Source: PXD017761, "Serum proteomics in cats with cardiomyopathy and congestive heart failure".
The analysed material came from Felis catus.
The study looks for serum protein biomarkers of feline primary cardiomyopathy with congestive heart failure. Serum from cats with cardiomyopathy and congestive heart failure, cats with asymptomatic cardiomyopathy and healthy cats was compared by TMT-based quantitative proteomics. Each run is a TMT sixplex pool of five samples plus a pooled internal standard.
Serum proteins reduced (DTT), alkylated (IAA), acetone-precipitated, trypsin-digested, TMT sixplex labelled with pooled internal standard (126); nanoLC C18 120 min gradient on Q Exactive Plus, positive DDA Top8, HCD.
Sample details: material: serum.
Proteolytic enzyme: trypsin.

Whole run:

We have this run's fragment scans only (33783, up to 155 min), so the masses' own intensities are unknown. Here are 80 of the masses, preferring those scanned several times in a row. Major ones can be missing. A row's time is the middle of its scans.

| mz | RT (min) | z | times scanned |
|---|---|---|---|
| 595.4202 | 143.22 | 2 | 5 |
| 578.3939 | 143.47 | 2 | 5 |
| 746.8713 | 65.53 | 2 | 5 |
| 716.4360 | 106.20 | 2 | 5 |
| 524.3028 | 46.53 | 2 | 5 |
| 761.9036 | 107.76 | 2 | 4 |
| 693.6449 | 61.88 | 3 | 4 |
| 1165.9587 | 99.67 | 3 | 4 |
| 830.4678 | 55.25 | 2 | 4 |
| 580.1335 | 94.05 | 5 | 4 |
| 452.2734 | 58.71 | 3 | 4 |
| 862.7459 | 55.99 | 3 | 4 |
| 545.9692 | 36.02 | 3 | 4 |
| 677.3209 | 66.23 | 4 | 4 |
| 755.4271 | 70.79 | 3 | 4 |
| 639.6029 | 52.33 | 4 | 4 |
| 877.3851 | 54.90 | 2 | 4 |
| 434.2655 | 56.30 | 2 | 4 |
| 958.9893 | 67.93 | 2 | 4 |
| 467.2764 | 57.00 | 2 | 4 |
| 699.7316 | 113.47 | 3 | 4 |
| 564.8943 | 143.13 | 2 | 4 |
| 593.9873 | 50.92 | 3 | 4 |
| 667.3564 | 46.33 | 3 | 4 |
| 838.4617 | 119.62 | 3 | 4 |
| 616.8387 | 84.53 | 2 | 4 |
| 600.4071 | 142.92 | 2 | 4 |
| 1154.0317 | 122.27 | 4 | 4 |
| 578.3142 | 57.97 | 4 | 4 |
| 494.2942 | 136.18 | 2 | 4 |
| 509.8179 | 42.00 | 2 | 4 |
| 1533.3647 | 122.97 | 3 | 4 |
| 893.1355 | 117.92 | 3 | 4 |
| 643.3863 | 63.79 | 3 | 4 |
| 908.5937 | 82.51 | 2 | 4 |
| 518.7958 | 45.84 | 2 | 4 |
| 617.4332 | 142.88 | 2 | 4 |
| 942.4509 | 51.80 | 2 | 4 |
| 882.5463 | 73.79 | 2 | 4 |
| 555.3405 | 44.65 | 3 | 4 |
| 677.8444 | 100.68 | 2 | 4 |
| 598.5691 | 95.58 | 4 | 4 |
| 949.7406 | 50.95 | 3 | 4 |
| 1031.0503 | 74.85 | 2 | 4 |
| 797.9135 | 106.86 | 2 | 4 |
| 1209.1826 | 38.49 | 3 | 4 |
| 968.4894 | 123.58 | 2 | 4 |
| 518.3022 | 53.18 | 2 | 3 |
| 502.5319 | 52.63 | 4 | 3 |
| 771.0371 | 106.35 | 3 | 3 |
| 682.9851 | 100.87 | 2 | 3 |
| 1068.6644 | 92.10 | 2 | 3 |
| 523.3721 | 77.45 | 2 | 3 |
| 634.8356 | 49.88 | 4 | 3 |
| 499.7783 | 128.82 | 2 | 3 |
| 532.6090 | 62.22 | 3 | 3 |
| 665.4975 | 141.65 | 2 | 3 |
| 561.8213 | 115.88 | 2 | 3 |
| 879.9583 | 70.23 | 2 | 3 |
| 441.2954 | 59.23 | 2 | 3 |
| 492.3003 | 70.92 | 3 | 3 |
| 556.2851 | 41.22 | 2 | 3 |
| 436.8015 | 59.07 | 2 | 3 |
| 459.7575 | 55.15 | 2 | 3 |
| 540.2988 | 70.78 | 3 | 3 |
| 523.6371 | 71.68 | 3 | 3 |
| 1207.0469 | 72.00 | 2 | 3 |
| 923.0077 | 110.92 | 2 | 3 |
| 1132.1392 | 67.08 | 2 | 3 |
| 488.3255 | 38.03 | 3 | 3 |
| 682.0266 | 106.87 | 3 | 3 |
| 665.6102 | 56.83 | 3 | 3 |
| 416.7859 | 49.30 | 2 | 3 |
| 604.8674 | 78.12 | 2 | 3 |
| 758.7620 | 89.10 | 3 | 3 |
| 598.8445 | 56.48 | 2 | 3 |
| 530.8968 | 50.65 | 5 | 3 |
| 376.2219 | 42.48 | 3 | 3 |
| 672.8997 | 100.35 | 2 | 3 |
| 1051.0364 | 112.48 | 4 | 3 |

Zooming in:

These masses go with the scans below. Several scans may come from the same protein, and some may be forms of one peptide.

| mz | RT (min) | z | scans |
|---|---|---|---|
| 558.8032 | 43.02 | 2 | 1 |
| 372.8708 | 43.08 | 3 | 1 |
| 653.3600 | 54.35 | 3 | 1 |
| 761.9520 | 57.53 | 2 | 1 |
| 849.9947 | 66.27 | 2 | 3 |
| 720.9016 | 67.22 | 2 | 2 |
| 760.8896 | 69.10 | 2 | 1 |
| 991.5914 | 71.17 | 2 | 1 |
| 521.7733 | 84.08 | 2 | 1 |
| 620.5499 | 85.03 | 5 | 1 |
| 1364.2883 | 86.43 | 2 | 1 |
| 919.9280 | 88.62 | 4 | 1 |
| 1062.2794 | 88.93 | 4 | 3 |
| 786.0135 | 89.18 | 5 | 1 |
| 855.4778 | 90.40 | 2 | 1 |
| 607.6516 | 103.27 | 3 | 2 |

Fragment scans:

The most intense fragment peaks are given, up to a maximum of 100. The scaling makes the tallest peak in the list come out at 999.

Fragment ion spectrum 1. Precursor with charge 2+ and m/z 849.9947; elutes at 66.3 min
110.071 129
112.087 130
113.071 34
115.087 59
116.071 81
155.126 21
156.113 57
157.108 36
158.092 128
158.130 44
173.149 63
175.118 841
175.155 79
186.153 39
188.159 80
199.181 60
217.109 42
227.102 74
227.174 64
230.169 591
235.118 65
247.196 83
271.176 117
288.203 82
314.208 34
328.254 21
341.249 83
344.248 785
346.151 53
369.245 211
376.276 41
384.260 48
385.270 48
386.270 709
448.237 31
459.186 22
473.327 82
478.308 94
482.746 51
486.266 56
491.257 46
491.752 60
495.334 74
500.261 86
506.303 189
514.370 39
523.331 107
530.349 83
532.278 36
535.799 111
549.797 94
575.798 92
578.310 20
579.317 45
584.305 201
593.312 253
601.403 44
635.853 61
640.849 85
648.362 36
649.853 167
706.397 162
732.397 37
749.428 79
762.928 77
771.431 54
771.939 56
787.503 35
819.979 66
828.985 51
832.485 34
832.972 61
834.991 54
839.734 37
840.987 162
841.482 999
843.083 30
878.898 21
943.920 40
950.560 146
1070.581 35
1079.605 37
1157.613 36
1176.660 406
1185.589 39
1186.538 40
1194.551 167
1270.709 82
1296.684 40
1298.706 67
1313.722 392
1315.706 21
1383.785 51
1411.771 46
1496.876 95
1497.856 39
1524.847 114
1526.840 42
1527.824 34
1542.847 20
Best hit: (tmt)-RHPEYSVSLLLR
Estimated probability: 99%
Protein: Albumin (ALB, P49064)
What each peak is: 110.071 imm. H | 112.087 imm. R-NH3 | 157.108 y(1)-H2O | 158.092 y(1)-NH3 | 175.118 y(1) | 199.181 internal LL-CO | 227.102 internal PE | 227.174 internal LL | 230.169 intact tag | 235.118 internal HP | 271.176 y(2)-NH3 | 288.203 y(2) | 314.208 internal SLL | 384.260 y(3)-NH3 | 386.270 b(1) | 491.257 b(6)-H2O²⁺ | 491.752 b(6)-NH3²⁺ | 495.334 a(2) | 500.261 b(6)²⁺ | 506.303 b(2)-NH3 | 514.370 y(4) | 523.331 b(2) | 549.797 b(7)²⁺ | 584.305 b(8)-H2O²⁺ | 593.312 b(8)²⁺ | 601.403 y(5) | 640.849 b(9)-H2O²⁺ | 648.362 y(11)-H2O²⁺ | 649.853 b(9)²⁺ | 706.397 b(10)²⁺ | 732.397 b(4)-NH3 | 749.428 b(4) | 762.928 b(11)²⁺ | 787.503 y(7) | 840.987 precursor-H2O²⁺ | 841.482 precursor-NH3²⁺ | 950.560 y(8) | 1079.605 y(9) | 1176.660 y(10) | 1270.709 a(9) | 1296.684 y(11)-NH3 | 1298.706 b(9) | 1313.722 y(11) | 1383.785 a(10) | 1411.771 b(10)

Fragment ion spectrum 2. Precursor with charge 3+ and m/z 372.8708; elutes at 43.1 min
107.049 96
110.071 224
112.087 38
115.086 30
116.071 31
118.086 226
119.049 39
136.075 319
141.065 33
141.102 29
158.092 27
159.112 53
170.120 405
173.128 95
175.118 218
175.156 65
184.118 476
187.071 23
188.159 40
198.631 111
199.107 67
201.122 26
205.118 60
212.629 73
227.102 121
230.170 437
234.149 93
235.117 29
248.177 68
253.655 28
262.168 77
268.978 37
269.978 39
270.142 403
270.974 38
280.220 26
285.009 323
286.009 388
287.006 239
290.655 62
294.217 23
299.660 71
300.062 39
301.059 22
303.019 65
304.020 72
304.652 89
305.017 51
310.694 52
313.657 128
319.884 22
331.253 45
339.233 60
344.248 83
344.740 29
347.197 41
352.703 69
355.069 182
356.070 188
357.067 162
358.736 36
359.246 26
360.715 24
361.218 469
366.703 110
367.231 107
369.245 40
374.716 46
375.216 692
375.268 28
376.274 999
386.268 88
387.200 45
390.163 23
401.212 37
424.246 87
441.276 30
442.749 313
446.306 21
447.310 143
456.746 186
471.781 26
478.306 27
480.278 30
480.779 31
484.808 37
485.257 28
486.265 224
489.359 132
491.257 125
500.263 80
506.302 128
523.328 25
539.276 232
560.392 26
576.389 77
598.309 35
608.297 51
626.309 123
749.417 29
Compared with scan 1, the neutral mass is about 582.38 Da lighter. Recurring here: scan 1's b(1), b(2), b(4) and b(6)²⁺. Shifted by that mass: that scan's y(7) to 205.118 (y(2) here).
Best hit: (tmt)-RHPEYSV
Estimated probability: 95%
Protein: Albumin (ALB, P49064)
What each peak is: 110.071 imm. H | 112.087 imm. R-NH3 | 118.086 y(1) | 136.075 imm. Y | 205.118 y(2) | 230.170 intact tag | 253.655 b(2)-NH3²⁺ | 262.168 b(2)²⁺ | 310.694 b(3)²⁺ | 366.703 b(4)-NH3²⁺ | 375.216 b(4)²⁺ | 386.268 b(1) | 390.163 internal PEY | 456.746 b(5)²⁺ | 491.257 b(6)-H2O²⁺ | 500.263 b(6)²⁺ | 506.302 b(2)-NH3 | 523.328 b(2) | 749.417 b(4)

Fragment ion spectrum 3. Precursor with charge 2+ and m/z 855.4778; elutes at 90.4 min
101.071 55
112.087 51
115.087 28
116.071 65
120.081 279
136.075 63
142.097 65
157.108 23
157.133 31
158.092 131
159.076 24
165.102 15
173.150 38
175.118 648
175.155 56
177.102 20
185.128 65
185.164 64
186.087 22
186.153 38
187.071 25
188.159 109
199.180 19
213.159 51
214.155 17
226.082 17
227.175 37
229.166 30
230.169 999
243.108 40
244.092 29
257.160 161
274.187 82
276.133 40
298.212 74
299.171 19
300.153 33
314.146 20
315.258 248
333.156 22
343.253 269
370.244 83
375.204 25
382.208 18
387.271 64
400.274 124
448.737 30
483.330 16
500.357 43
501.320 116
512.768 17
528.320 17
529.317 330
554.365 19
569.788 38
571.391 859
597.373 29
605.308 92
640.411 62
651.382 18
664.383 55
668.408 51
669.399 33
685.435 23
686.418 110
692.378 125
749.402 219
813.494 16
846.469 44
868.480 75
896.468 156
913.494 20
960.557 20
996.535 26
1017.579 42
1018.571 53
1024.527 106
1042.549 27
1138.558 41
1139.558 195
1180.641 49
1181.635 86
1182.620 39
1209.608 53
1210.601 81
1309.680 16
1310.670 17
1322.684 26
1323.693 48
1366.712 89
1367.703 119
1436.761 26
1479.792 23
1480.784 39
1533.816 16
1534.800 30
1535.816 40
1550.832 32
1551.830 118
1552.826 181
Best hit: (tmt)-LGEYGFQNALLVR with an M+1 precursor
Estimated probability: 85%
Protein: Albumin (ALB, P49064)
What each peak is: 101.071 imm. Q | 112.087 imm. R-NH3 | 120.081 imm. F | 136.075 imm. Y | 157.108 y(1)-H2O | 157.133 internal AL-CO | 158.092 y(1)-NH3 | 159.076 internal GE-CO | 175.118 y(1) | 185.128 internal AL | 185.164 internal LV-CO | 186.087 internal NA | 187.071 internal GE | 199.180 internal LL-CO | 213.159 internal LV | 227.175 internal LL | 230.169 intact tag | 243.108 internal QN | 257.160 y(2)-NH3 | 274.187 y(2) | 276.133 internal FQ | 298.212 internal ALL | 299.171 internal NAL | 314.146 internal QNA | 315.258 a(1) | 333.156 internal GFQ | 343.253 b(1) | 370.244 y(3)-NH3 | 387.271 y(3) | 400.274 b(2) | 483.330 y(4)-NH3 | 500.357 y(4) | 501.320 a(3) | 529.317 b(3) | 554.365 y(5)-NH3 | 571.391 y(5) | 664.383 a(4) | 668.408 y(6)-NH3 | 685.435 y(6) | 692.378 b(4) | 749.402 b(5) | 813.494 y(7) | 846.469 precursor-NH3²⁺ | 868.480 a(6) | 896.468 b(6) | 960.557 y(8) | 996.535 a(7) | 1017.579 y(9) | 1024.527 b(7) | 1138.558 b(8) | 1139.558 b(8) iso1 | 1180.641 y(10) | 1181.635 y(10) iso1 | 1209.608 b(9) | 1309.680 y(11) | 1322.684 b(10) | 1323.693 b(10) iso1 | 1366.712 y(12)

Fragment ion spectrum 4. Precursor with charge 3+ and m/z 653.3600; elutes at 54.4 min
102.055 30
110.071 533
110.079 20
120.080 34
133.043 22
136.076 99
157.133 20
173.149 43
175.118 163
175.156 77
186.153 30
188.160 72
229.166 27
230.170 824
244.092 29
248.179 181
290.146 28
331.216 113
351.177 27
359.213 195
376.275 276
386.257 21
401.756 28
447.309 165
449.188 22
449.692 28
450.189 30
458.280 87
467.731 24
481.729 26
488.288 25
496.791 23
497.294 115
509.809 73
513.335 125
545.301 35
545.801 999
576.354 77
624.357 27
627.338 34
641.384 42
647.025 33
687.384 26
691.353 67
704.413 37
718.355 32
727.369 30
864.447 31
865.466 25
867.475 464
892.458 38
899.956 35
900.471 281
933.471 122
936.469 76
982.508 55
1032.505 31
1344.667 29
Best hit: (tmt)-EVC(cam)K(tmt)N(deam)YQEAK(tmt) with an M+1 precursor
Estimated probability: 90%
Protein: Albumin (ALB, P49064)
What each peak is: 102.055 imm. E | 133.043 imm. C(cam) | 136.076 imm. Y | 230.170 intact tag | 331.216 a(1) | 359.213 b(1) | 376.275 y(1) | 447.309 y(2) | 458.280 b(2) | 488.288 b(4)²⁺ | 545.801 b(5)²⁺ | 576.354 y(3) | 627.338 b(6)²⁺ | 647.025 precursor-H2O³⁺ | 687.384 y(4)-NH3 | 704.413 y(4) | 867.475 y(5) | 982.508 y(6)

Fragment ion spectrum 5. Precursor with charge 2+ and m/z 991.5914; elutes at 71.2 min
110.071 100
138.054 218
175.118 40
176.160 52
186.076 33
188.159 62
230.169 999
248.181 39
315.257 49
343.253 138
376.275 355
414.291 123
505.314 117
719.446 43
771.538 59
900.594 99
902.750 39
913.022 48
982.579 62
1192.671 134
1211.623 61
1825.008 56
Best hit: (tmt)-LAK(tmt)EYEATLEK(tmt)
Estimated probability: 99%
Protein: Albumin (ALB, P49064)
What each peak is: 230.169 intact tag | 315.257 a(1) | 343.253 b(1) | 376.275 y(1) | 414.291 b(2) | 505.314 y(2) | 719.446 y(4) | 771.538 b(3) | 900.594 b(4) | 982.579 precursor-H2O²⁺ | 1211.623 y(8)

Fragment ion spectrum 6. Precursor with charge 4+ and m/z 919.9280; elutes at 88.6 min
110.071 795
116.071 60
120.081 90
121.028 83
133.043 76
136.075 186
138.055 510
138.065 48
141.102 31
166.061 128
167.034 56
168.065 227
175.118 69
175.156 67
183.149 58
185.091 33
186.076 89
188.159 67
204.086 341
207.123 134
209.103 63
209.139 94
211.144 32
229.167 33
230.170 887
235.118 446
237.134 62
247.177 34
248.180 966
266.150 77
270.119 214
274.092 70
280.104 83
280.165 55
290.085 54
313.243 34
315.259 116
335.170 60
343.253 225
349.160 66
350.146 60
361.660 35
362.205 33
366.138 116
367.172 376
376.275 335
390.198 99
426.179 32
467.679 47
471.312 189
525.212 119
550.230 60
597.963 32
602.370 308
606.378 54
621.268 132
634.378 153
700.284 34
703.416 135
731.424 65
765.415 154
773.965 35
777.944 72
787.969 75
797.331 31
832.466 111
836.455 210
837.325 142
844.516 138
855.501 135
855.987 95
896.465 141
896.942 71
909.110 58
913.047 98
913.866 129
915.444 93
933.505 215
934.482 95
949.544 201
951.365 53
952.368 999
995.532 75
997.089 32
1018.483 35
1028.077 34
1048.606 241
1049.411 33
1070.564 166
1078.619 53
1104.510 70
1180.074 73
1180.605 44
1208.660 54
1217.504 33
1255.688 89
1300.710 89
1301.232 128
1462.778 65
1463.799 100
Best hit: (tmt)-C(cam)C(cam)ATDDPPAC(cam)YAHVFDEFK(tmt)PLVEEPHN
Estimated probability: 90%
Protein: Albumin (ALB, P49064)
What each peak is: 110.071 imm. H | 120.081 imm. F | 133.043 imm. C(cam) | 136.075 imm. Y | 230.170 intact tag | 266.150 internal PPA | 270.119 y(2) | 349.160 y(3)-H2O | 350.146 y(3)-NH3 | 362.205 a(1) | 367.172 y(3) | 390.198 b(1) | 426.179 internal PPAC(cam) | 550.230 b(2) | 621.268 b(3) | 634.378 internal EFK(tmt) | 700.284 internal PAC(cam)YAH | 731.424 internal EFK(tmt)P | 909.110 y(21)³⁺ | 952.368 b(6) | 1049.411 b(7) | 1217.504 b(9)

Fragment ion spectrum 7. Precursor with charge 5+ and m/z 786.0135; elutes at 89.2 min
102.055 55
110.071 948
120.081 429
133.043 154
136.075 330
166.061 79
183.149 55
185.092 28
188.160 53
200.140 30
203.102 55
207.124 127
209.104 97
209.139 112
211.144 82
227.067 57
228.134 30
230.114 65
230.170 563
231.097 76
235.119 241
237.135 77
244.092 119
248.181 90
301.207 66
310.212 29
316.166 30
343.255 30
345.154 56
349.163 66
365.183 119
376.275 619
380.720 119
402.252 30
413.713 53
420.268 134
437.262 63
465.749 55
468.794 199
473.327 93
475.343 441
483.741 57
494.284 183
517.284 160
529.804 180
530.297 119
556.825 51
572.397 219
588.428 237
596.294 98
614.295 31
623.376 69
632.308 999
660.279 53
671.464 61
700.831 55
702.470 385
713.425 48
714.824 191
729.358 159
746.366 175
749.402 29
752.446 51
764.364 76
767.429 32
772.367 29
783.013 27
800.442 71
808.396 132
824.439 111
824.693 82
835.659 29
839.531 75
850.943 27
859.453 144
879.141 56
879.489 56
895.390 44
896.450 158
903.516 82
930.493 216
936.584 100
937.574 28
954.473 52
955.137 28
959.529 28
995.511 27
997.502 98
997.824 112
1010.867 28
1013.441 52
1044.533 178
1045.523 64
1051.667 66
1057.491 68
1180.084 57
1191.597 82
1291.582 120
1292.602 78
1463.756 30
Best hit: (tmt)-ATDDPPAC(cam)YAHVFDEFK(tmt)PLVEEPHNLVK(tmt)
Estimated probability: 99%
Protein: Albumin (ALB, P49064)
What each peak is: 102.055 imm. E | 110.071 imm. H | 120.081 imm. F | 133.043 imm. C(cam) | 136.075 imm. Y | 183.149 internal PL-CO | 200.140 internal NL-CO | 207.124 internal PH-CO | 209.104 internal AH | 209.139 internal HV-CO | 211.144 internal PL | 228.134 internal NL | 230.170 intact tag | 235.119 internal PH | 237.135 internal HV | 301.207 b(1) | 310.212 internal PLV | 349.163 internal PHN | 376.275 y(1) | 402.252 b(2) | 420.268 y(5)²⁺ | 468.794 y(6)²⁺ | 475.343 y(2) | 517.284 b(3) | 588.428 y(3) | 614.295 b(4)-H2O | 632.308 b(4) | 660.279 internal PPAC(cam)YA | 702.470 y(4) | 714.824 b(11)²⁺ | 729.358 b(5) | 749.402 internal DEFK(tmt) | 752.446 y(11)²⁺ | 764.364 b(12)²⁺ | 800.442 y(16)³⁺ | 808.396 b(17)³⁺ | 839.531 y(5) | 936.584 y(6) | 954.473 b(21)³⁺ | 997.502 b(22)³⁺ | 1057.491 b(8) | 1291.582 b(10)

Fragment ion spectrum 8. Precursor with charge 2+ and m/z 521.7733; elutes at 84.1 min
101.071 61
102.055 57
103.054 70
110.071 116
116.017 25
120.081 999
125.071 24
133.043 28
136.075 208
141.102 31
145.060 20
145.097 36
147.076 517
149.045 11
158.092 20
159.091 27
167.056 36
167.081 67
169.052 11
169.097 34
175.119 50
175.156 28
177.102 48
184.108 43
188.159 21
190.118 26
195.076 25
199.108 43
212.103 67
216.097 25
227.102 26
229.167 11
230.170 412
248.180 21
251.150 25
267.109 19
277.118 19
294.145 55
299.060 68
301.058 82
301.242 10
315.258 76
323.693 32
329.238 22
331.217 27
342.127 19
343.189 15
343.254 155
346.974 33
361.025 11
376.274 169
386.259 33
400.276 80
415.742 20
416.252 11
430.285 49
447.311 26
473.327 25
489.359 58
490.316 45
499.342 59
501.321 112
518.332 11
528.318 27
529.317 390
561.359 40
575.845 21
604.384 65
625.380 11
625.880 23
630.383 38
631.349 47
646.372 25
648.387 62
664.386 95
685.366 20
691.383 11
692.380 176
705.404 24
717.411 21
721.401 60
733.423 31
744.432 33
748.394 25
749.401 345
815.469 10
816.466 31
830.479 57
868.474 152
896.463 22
Best hit: (tmt)-LGEYGFQ
Estimated probability: 95%
Protein: Albumin (ALB, P49064)
What each peak is: 101.071 imm. Q | 102.055 imm. E | 120.081 imm. F | 136.075 imm. Y | 147.076 y(1) | 230.170 intact tag | 277.118 y(2)-NH3 | 294.145 y(2) | 315.258 a(1) | 343.254 b(1) | 400.276 b(2) | 501.321 a(3) | 529.317 b(3) | 664.386 a(4) | 692.380 b(4) | 721.401 a(5) | 749.401 b(5) | 868.474 a(6) | 896.463 b(6)

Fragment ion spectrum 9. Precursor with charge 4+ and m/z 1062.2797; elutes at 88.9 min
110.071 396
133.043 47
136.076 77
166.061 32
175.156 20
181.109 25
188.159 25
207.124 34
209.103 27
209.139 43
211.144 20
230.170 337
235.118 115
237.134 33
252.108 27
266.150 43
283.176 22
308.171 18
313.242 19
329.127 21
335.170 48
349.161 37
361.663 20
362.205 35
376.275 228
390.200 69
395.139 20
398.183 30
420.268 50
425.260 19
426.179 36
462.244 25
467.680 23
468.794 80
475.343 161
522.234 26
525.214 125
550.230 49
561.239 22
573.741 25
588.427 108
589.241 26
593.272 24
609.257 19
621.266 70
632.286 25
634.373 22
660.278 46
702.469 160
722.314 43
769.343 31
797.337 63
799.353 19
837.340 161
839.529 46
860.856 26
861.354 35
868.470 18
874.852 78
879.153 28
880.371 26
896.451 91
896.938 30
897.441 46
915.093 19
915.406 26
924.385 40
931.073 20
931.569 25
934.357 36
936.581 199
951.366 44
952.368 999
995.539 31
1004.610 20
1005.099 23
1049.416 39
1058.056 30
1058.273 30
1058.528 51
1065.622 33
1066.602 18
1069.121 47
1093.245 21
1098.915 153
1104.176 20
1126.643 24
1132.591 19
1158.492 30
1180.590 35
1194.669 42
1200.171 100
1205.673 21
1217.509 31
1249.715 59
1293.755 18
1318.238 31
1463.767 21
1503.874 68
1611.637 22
Compared with scan 7, the neutral mass is about 320.06 Da heavier. The peaks in common include scan 7's y(1), y(2), y(3), y(4), y(5), y(5)²⁺, y(6) and y(6)²⁺. Shifted by that mass: that scan's b(1) to 621.266 (b(3) here), b(2) to 722.314 (b(4) here), b(3) to 837.340 (b(5) here), b(4) to 952.368 (b(6) here), b(5) to 1049.416 (b(7) here).
Best hit: (tmt)-C(cam)C(cam)ATDDPPAC(cam)YAHVFDEFK(tmt)PLVEEPHNLVK(tmt)
Estimated probability: 99%
Protein: Albumin (ALB, P49064)
What each peak is: 110.071 imm. H | 133.043 imm. C(cam) | 136.076 imm. Y | 181.109 internal AH-CO | 207.124 internal PH-CO | 209.103 internal AH | 209.139 internal HV-CO | 211.144 internal PL | 230.170 intact tag | 235.118 internal PH | 237.134 internal HV | 252.108 internal HN | 266.150 internal PPA | 308.171 internal AHV | 329.127 internal PAC(cam) | 349.161 internal PHN | 362.205 a(1) | 376.275 y(1) | 390.200 b(1) | 395.139 internal AC(cam)Y | 420.268 y(5)²⁺ | 426.179 internal PPAC(cam) | 462.244 internal PHNL | 468.794 y(6)²⁺ | 475.343 y(2) | 522.234 a(2) | 550.230 b(2) | 588.427 y(3) | 589.241 internal PPAC(cam)Y | 593.272 a(3) | 621.266 b(3) | 634.373 internal EFK(tmt) | 660.278 internal PPAC(cam)YA | 702.469 y(4) | 722.314 b(4) | 837.340 b(5) | 839.529 y(5) | 874.852 b(13)²⁺ | 879.153 y(18)³⁺ | 924.385 b(14)²⁺ | 931.073 y(12)²⁺ | 931.569 y(12)²⁺ iso1 | 934.357 b(6)-H2O | 936.581 y(6) | 952.368 b(6) | 1004.610 y(13)²⁺ | 1049.416 b(7) | 1065.622 y(7) | 1069.121 y(14)²⁺ | 1098.915 y(24)³⁺ | 1104.176 b(24)³⁺ | 1126.643 y(15)²⁺ | 1194.669 y(8) | 1200.171 y(16)²⁺ | 1217.509 b(9) | 1318.238 y(18)²⁺ | 1503.874 y(11) | 1611.637 b(12)

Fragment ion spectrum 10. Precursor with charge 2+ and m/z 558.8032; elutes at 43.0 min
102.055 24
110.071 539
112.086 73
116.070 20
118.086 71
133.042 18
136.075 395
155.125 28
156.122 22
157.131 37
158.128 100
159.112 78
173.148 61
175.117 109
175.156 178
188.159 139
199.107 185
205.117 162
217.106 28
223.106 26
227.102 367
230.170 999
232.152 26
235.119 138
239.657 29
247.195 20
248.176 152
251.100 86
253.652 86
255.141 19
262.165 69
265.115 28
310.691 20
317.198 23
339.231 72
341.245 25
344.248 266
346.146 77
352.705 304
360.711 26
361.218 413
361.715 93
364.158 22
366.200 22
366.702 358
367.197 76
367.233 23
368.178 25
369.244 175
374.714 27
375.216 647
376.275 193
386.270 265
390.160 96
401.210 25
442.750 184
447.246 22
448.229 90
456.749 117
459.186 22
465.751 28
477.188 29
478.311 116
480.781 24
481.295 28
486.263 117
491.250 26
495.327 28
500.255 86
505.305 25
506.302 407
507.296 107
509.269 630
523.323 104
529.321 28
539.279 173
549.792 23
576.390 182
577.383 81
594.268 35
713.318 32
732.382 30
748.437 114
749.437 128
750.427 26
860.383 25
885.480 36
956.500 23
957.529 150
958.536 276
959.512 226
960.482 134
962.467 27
Same neutral mass as scan 2, in a different charge state and at about the same time. Recurring here: that scan's b(1), b(2), b(4)²⁺, b(5)²⁺, b(6)²⁺, y(1) and y(2).
Best hit: (tmt)-RHPEYSV
Estimated probability: 85%
Protein: Albumin (ALB, P49064)
What each peak is: 102.055 imm. E | 110.071 imm. H | 112.086 imm. R-NH3 | 118.086 y(1) | 136.075 imm. Y | 205.117 y(2) | 230.170 intact tag | 364.158 internal HPE | 366.702 b(4)-NH3²⁺ | 368.178 y(3) | 375.216 b(4)²⁺ | 386.270 b(1) | 448.229 b(5)-NH3²⁺ | 456.749 b(5)²⁺ | 491.250 b(6)-H2O²⁺ | 495.327 a(2) | 500.255 b(6)²⁺ | 506.302 b(2)-NH3 | 523.323 b(2) | 549.792 precursor-H2O²⁺ | 594.268 y(5) | 713.318 y(6)-H2O | 749.437 b(4)

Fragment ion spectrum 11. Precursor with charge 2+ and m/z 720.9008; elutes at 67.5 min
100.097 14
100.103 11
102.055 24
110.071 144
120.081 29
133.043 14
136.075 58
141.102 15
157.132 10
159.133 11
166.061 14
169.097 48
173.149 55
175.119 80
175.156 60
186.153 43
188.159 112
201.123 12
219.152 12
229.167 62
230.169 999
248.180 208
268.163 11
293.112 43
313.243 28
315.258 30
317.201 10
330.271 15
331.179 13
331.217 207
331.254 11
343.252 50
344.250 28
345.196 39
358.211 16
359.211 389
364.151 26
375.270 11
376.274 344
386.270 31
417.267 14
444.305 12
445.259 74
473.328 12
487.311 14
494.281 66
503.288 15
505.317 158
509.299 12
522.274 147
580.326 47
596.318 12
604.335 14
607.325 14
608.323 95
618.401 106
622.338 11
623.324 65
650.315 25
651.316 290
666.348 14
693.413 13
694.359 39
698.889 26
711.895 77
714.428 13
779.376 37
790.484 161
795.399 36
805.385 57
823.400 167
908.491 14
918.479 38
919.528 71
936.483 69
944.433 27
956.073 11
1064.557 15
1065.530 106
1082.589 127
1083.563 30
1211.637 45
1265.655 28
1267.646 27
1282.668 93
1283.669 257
Compared with scan 5, this peptide measures about 541.38 Da lighter. Recurring here: that scan's y(1) and y(2). Shifted by that mass: that scan's b(4) to 359.211 (b(1) here).
Best hit: (tmt)-EYEATLEK(tmt)
Estimated probability: 99%
Protein: Albumin (ALB, P49064)
What each peak is: 102.055 imm. E | 136.075 imm. Y | 230.169 intact tag | 293.112 internal YE | 331.217 a(1) | 359.211 b(1) | 364.151 internal YEA | 376.274 y(1) | 487.311 y(2)-H2O | 494.281 a(2) | 505.317 y(2) | 522.274 b(2) | 618.401 y(3) | 623.324 a(3) | 651.316 b(3) | 711.895 precursor-H2O²⁺ | 790.484 y(5) | 805.385 b(5)-H2O | 823.400 b(5) | 908.491 a(6) | 918.479 b(6)-H2O | 919.528 y(6) | 936.483 b(6) | 1065.530 b(7) | 1082.589 y(7)

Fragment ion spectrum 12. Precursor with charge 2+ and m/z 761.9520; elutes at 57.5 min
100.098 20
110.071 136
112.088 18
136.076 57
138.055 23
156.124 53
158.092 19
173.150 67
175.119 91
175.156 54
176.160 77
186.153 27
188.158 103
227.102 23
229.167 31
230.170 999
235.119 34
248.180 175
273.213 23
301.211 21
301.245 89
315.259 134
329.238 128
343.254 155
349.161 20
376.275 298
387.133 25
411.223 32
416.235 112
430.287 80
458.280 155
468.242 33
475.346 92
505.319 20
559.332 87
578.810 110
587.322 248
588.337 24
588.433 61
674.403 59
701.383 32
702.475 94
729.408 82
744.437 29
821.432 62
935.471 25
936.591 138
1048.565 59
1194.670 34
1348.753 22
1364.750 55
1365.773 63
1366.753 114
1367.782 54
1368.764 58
Compared with scan 7, this peptide measures about 2403.14 Da lighter. Recurring here: scan 7's y(1), y(2), y(3), y(4) and y(6).
Best hit: (tmt)-VEEPHNLVK(tmt)
Estimated probability: 99%
Protein: Albumin (ALB, P49064)
What each peak is: 110.071 imm. H | 230.170 intact tag | 301.245 a(1) | 329.238 b(1) | 349.161 internal PHN | 376.275 y(1) | 411.223 b(5)²⁺ | 430.287 a(2) | 458.280 b(2) | 468.242 b(6)²⁺ | 475.346 y(2) | 559.332 a(3) | 587.322 b(3) | 588.433 y(3) | 702.475 y(4) | 821.432 b(5) | 935.471 b(6) | 936.591 y(6) | 1048.565 b(7) | 1194.670 y(8)

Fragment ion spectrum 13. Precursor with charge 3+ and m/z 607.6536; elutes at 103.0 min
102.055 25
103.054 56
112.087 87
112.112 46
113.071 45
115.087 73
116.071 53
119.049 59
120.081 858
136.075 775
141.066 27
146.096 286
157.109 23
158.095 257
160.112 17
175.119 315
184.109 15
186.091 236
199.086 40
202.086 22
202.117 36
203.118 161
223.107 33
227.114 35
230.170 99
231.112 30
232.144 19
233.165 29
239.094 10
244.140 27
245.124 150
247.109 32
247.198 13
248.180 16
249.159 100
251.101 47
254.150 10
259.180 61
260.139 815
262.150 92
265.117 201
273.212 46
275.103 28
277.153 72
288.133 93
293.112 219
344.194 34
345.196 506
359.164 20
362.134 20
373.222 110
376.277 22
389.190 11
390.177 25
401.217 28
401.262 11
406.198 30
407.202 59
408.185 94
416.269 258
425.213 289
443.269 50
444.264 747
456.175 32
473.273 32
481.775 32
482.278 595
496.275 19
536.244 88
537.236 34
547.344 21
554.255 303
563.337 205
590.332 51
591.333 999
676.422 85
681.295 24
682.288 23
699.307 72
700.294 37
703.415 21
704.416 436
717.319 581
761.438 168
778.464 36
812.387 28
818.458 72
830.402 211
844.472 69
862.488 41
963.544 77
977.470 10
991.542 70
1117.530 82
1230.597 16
Best hit: (tmt)-DVFLGT(-h2o)FLYEYSR
Estimated probability: 85%
Protein: Albumin (ALB, P49064)
What each peak is: 102.055 imm. E | 112.087 imm. R-NH3 | 113.071 internal GT(-h2o)-CO | 120.081 imm. F | 136.075 imm. Y | 141.066 internal GT(-h2o) | 157.109 y(1)-H2O | 175.119 y(1) | 203.118 internal T(-h2o)F-CO | 223.107 internal YS-CO | 230.170 intact tag | 231.112 internal T(-h2o)F | 244.140 y(2)-H2O | 245.124 y(2)-NH3 | 249.159 internal LY-CO | 251.101 internal YS | 254.150 internal LGT(-h2o) | 262.150 y(2) | 265.117 internal YE-CO | 275.103 internal YE-H2O | 277.153 internal LY | 288.133 internal GT(-h2o)F | 293.112 internal YE | 344.194 internal T(-h2o)FL | 345.196 b(1) | 359.164 y(5)²⁺ | 401.217 internal FLGT(-h2o) | 406.198 internal LYE | 407.202 y(3)-H2O | 408.185 y(3)-NH3 | 416.269 a(2) | 425.213 y(3) | 444.264 b(2) | 456.175 internal YEY | 536.244 y(4)-H2O | 554.255 y(4) | 563.337 a(3) | 591.333 b(3) | 676.422 a(4) | 699.307 y(5)-H2O | 700.294 y(5)-NH3 | 704.416 b(4) | 717.319 y(5) | 761.438 b(5) | 812.387 y(6)-H2O | 830.402 y(6) | 844.472 b(6) | 963.544 a(7) | 977.470 y(7) | 991.542 b(7) | 1117.530 y(9)

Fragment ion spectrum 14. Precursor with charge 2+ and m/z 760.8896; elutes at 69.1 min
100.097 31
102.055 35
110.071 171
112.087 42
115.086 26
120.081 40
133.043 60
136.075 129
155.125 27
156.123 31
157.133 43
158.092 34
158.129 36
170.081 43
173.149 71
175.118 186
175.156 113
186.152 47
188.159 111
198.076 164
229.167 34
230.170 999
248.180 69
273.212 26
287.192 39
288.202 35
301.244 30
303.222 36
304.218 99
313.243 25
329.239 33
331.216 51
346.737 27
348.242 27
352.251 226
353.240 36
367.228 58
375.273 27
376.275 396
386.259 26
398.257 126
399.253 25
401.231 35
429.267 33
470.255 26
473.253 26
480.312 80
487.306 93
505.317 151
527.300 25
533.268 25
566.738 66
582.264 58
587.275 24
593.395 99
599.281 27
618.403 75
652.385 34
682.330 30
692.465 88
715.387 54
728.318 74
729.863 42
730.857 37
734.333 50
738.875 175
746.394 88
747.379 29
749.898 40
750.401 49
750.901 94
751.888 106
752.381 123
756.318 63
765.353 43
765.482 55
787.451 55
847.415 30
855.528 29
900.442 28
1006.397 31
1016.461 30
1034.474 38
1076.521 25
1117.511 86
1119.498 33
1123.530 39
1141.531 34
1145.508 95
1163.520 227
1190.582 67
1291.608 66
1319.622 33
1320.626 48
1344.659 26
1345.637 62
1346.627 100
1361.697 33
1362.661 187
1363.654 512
Best hit: (tmt)-TNC(cam)ELFEK(tmt), carrying a sodium ion in place of a proton (+21.982 Da) at an undetermined site
Estimated probability: 90%
Protein: Albumin (ALB, P49064)
What each peak is: 102.055 imm. E | 120.081 imm. F | 133.043 imm. C(cam) | 230.170 intact tag | 303.222 a(1) | 331.216 b(1) | 376.275 y(1) | 487.306 y(2)-H2O | 505.317 y(2) | 587.275 b(3)-H2O | 652.385 y(3) | 728.318 a(4) | 751.888 precursor-H2O²⁺ | 752.381 precursor-NH3²⁺ | 756.318 b(4) | 1016.461 b(6) | 1076.521 y(6) | 1117.511 a(7) | 1145.508 b(7)

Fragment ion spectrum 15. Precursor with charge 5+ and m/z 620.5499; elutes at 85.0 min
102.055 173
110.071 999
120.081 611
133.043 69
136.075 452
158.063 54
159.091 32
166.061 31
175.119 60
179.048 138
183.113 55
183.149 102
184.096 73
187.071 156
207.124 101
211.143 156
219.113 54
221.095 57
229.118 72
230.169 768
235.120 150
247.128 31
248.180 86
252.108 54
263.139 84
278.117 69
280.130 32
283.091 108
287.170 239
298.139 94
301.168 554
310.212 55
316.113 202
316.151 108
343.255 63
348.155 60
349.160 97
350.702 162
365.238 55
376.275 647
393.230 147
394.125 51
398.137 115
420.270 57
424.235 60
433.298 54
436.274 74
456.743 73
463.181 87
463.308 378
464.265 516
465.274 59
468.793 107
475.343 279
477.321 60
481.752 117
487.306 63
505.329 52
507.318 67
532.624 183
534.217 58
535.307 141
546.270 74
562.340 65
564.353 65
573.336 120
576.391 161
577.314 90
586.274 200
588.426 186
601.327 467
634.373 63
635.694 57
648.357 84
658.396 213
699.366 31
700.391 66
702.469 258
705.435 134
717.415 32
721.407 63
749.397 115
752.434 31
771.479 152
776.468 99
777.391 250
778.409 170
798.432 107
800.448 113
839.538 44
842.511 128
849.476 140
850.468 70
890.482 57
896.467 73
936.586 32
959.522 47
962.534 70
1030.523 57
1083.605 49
Relative to scan 7, this peptide measures about 827.32 Da lighter. Shared peaks include scan 7's y(2), y(3), y(4), y(5)²⁺, y(6), y(6)²⁺, y(11)²⁺ and y(16)³⁺. Moved by the same mass, divided by the ion's charge: scan 7's b(10) to 464.265 (b(2) here), b(11)²⁺ to 301.168 (b(3)²⁺ here), b(12)²⁺ to 350.702 (b(4)²⁺ here), b(17)³⁺ to 532.624 (b(9)³⁺ here).
Best hit: (tmt)-YAHVFDEFK(tmt)PLVEEPHNLVK(tmt)
Estimated probability: 99%
Protein: Albumin (ALB, P49064)
What each peak is: 102.055 imm. E | 110.071 imm. H | 120.081 imm. F | 136.075 imm. Y | 183.149 internal PL-CO | 207.124 internal PH-CO | 211.143 internal PL | 229.118 internal VE | 230.169 intact tag | 235.120 internal PH | 252.108 internal HN | 301.168 b(3)²⁺ | 310.212 internal PLV | 349.160 internal PHN | 350.702 b(4)²⁺ | 365.238 a(1) | 376.275 y(1) | 393.230 b(1) | 420.270 y(5)²⁺ | 424.235 b(5)²⁺ | 436.274 a(2) | 464.265 b(2) | 468.793 y(6)²⁺ | 475.343 y(2) | 481.752 b(6)²⁺ | 505.329 internal FK(tmt) | 532.624 b(9)³⁺ | 546.270 b(7)²⁺ | 573.336 a(3) | 588.426 y(3) | 601.327 b(3) | 634.373 internal EFK(tmt) | 635.694 b(12)³⁺ | 700.391 b(4) | 702.469 y(4) | 749.397 internal DEFK(tmt) | 752.434 y(11)²⁺ | 798.432 b(9)²⁺ | 800.448 y(16)³⁺ | 936.586 y(6)

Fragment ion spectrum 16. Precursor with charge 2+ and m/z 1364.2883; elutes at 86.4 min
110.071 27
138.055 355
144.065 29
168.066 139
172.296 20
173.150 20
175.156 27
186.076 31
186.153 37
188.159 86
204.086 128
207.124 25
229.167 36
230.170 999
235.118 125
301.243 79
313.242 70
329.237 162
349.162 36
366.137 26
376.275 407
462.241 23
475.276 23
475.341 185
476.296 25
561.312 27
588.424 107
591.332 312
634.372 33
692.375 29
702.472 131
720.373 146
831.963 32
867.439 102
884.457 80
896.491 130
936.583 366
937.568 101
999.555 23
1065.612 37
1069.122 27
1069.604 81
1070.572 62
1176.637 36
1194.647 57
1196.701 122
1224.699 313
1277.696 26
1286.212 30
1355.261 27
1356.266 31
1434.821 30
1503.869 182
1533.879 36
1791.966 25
Relative to scan 15, this peptide measures about 371.15 Da lighter. Recurring here: that scan's y(1), y(2), y(3), y(4) and y(6). Moved by the same mass: that scan's b(4) to 329.237 (b(1) here).
Best hit: (tmt)-VFDEFK(tmt)PLVEEPHNLVK(tmt)
Estimated probability: 99%
Protein: Albumin (ALB, P49064)
What each peak is: 110.071 imm. H | 207.124 internal PH-CO | 230.170 intact tag | 235.118 internal PH | 301.243 a(1) | 329.237 b(1) | 349.162 internal PHN | 376.275 y(1) | 462.241 internal PHNL | 475.341 y(2) | 476.296 b(2) | 561.312 internal PHNLV | 588.424 y(3) | 591.332 b(3) | 634.372 internal EFK(tmt) | 692.375 a(4) | 702.472 y(4) | 720.373 b(4) | 831.963 b(10)²⁺ | 867.439 b(5) | 896.491 b(11)²⁺ | 936.583 y(6) | 1065.612 y(7) | 1069.122 y(14)²⁺ | 1070.572 b(14)²⁺ | 1176.637 b(16)²⁺ | 1194.647 y(8) | 1196.701 a(6) | 1224.699 b(6) | 1355.261 precursor-H2O²⁺ | 1434.821 b(8) | 1503.869 y(11) | 1533.879 b(9) | 1791.966 b(11)

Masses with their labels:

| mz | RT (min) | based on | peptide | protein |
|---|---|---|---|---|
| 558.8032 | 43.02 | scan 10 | (tmt)-RHPEYSV | ALB |
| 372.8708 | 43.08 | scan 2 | (tmt)-RHPEYSV | ALB |
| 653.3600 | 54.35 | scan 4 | (tmt)-EVC(cam)K(tmt)N(deam)YQEAK(tmt) with an M+1 precursor | ALB |
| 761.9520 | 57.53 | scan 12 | (tmt)-VEEPHNLVK(tmt) | ALB |
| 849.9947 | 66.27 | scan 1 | (tmt)-RHPEYSVSLLLR | ALB |
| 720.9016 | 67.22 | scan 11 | (tmt)-EYEATLEK(tmt) | ALB |
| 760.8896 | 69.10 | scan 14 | (tmt)-TNC(cam)ELFEK(tmt) + a sodium ion in place of a proton (+21.982 Da) (site open) | ALB |
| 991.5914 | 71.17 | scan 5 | (tmt)-LAK(tmt)EYEATLEK(tmt) | ALB |
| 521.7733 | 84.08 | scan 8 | (tmt)-LGEYGFQ | ALB |
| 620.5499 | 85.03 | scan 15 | (tmt)-YAHVFDEFK(tmt)PLVEEPHNLVK(tmt) | ALB |
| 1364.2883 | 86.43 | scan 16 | (tmt)-VFDEFK(tmt)PLVEEPHNLVK(tmt) | ALB |
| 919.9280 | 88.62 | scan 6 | (tmt)-C(cam)C(cam)ATDDPPAC(cam)YAHVFDEFK(tmt)PLVEEPHN | ALB |
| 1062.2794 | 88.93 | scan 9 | (tmt)-C(cam)C(cam)ATDDPPAC(cam)YAHVFDEFK(tmt)PLVEEPHNLVK(tmt) | ALB |
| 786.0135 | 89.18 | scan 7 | (tmt)-ATDDPPAC(cam)YAHVFDEFK(tmt)PLVEEPHNLVK(tmt) | ALB |
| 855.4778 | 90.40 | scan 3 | (tmt)-LGEYGFQNALLVR with an M+1 precursor | ALB |
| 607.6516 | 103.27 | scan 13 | (tmt)-DVFLGT(-h2o)FLYEYSR | ALB |

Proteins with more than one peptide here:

- Scans 1, 2, 3, 4, 5, 6, 7, 8, 9, 10, 11, 12, 13, 14, 15 and 16: 15 peptides of Albumin (ALB, P49064). These scans cover residues 338-434 of its 608 residues.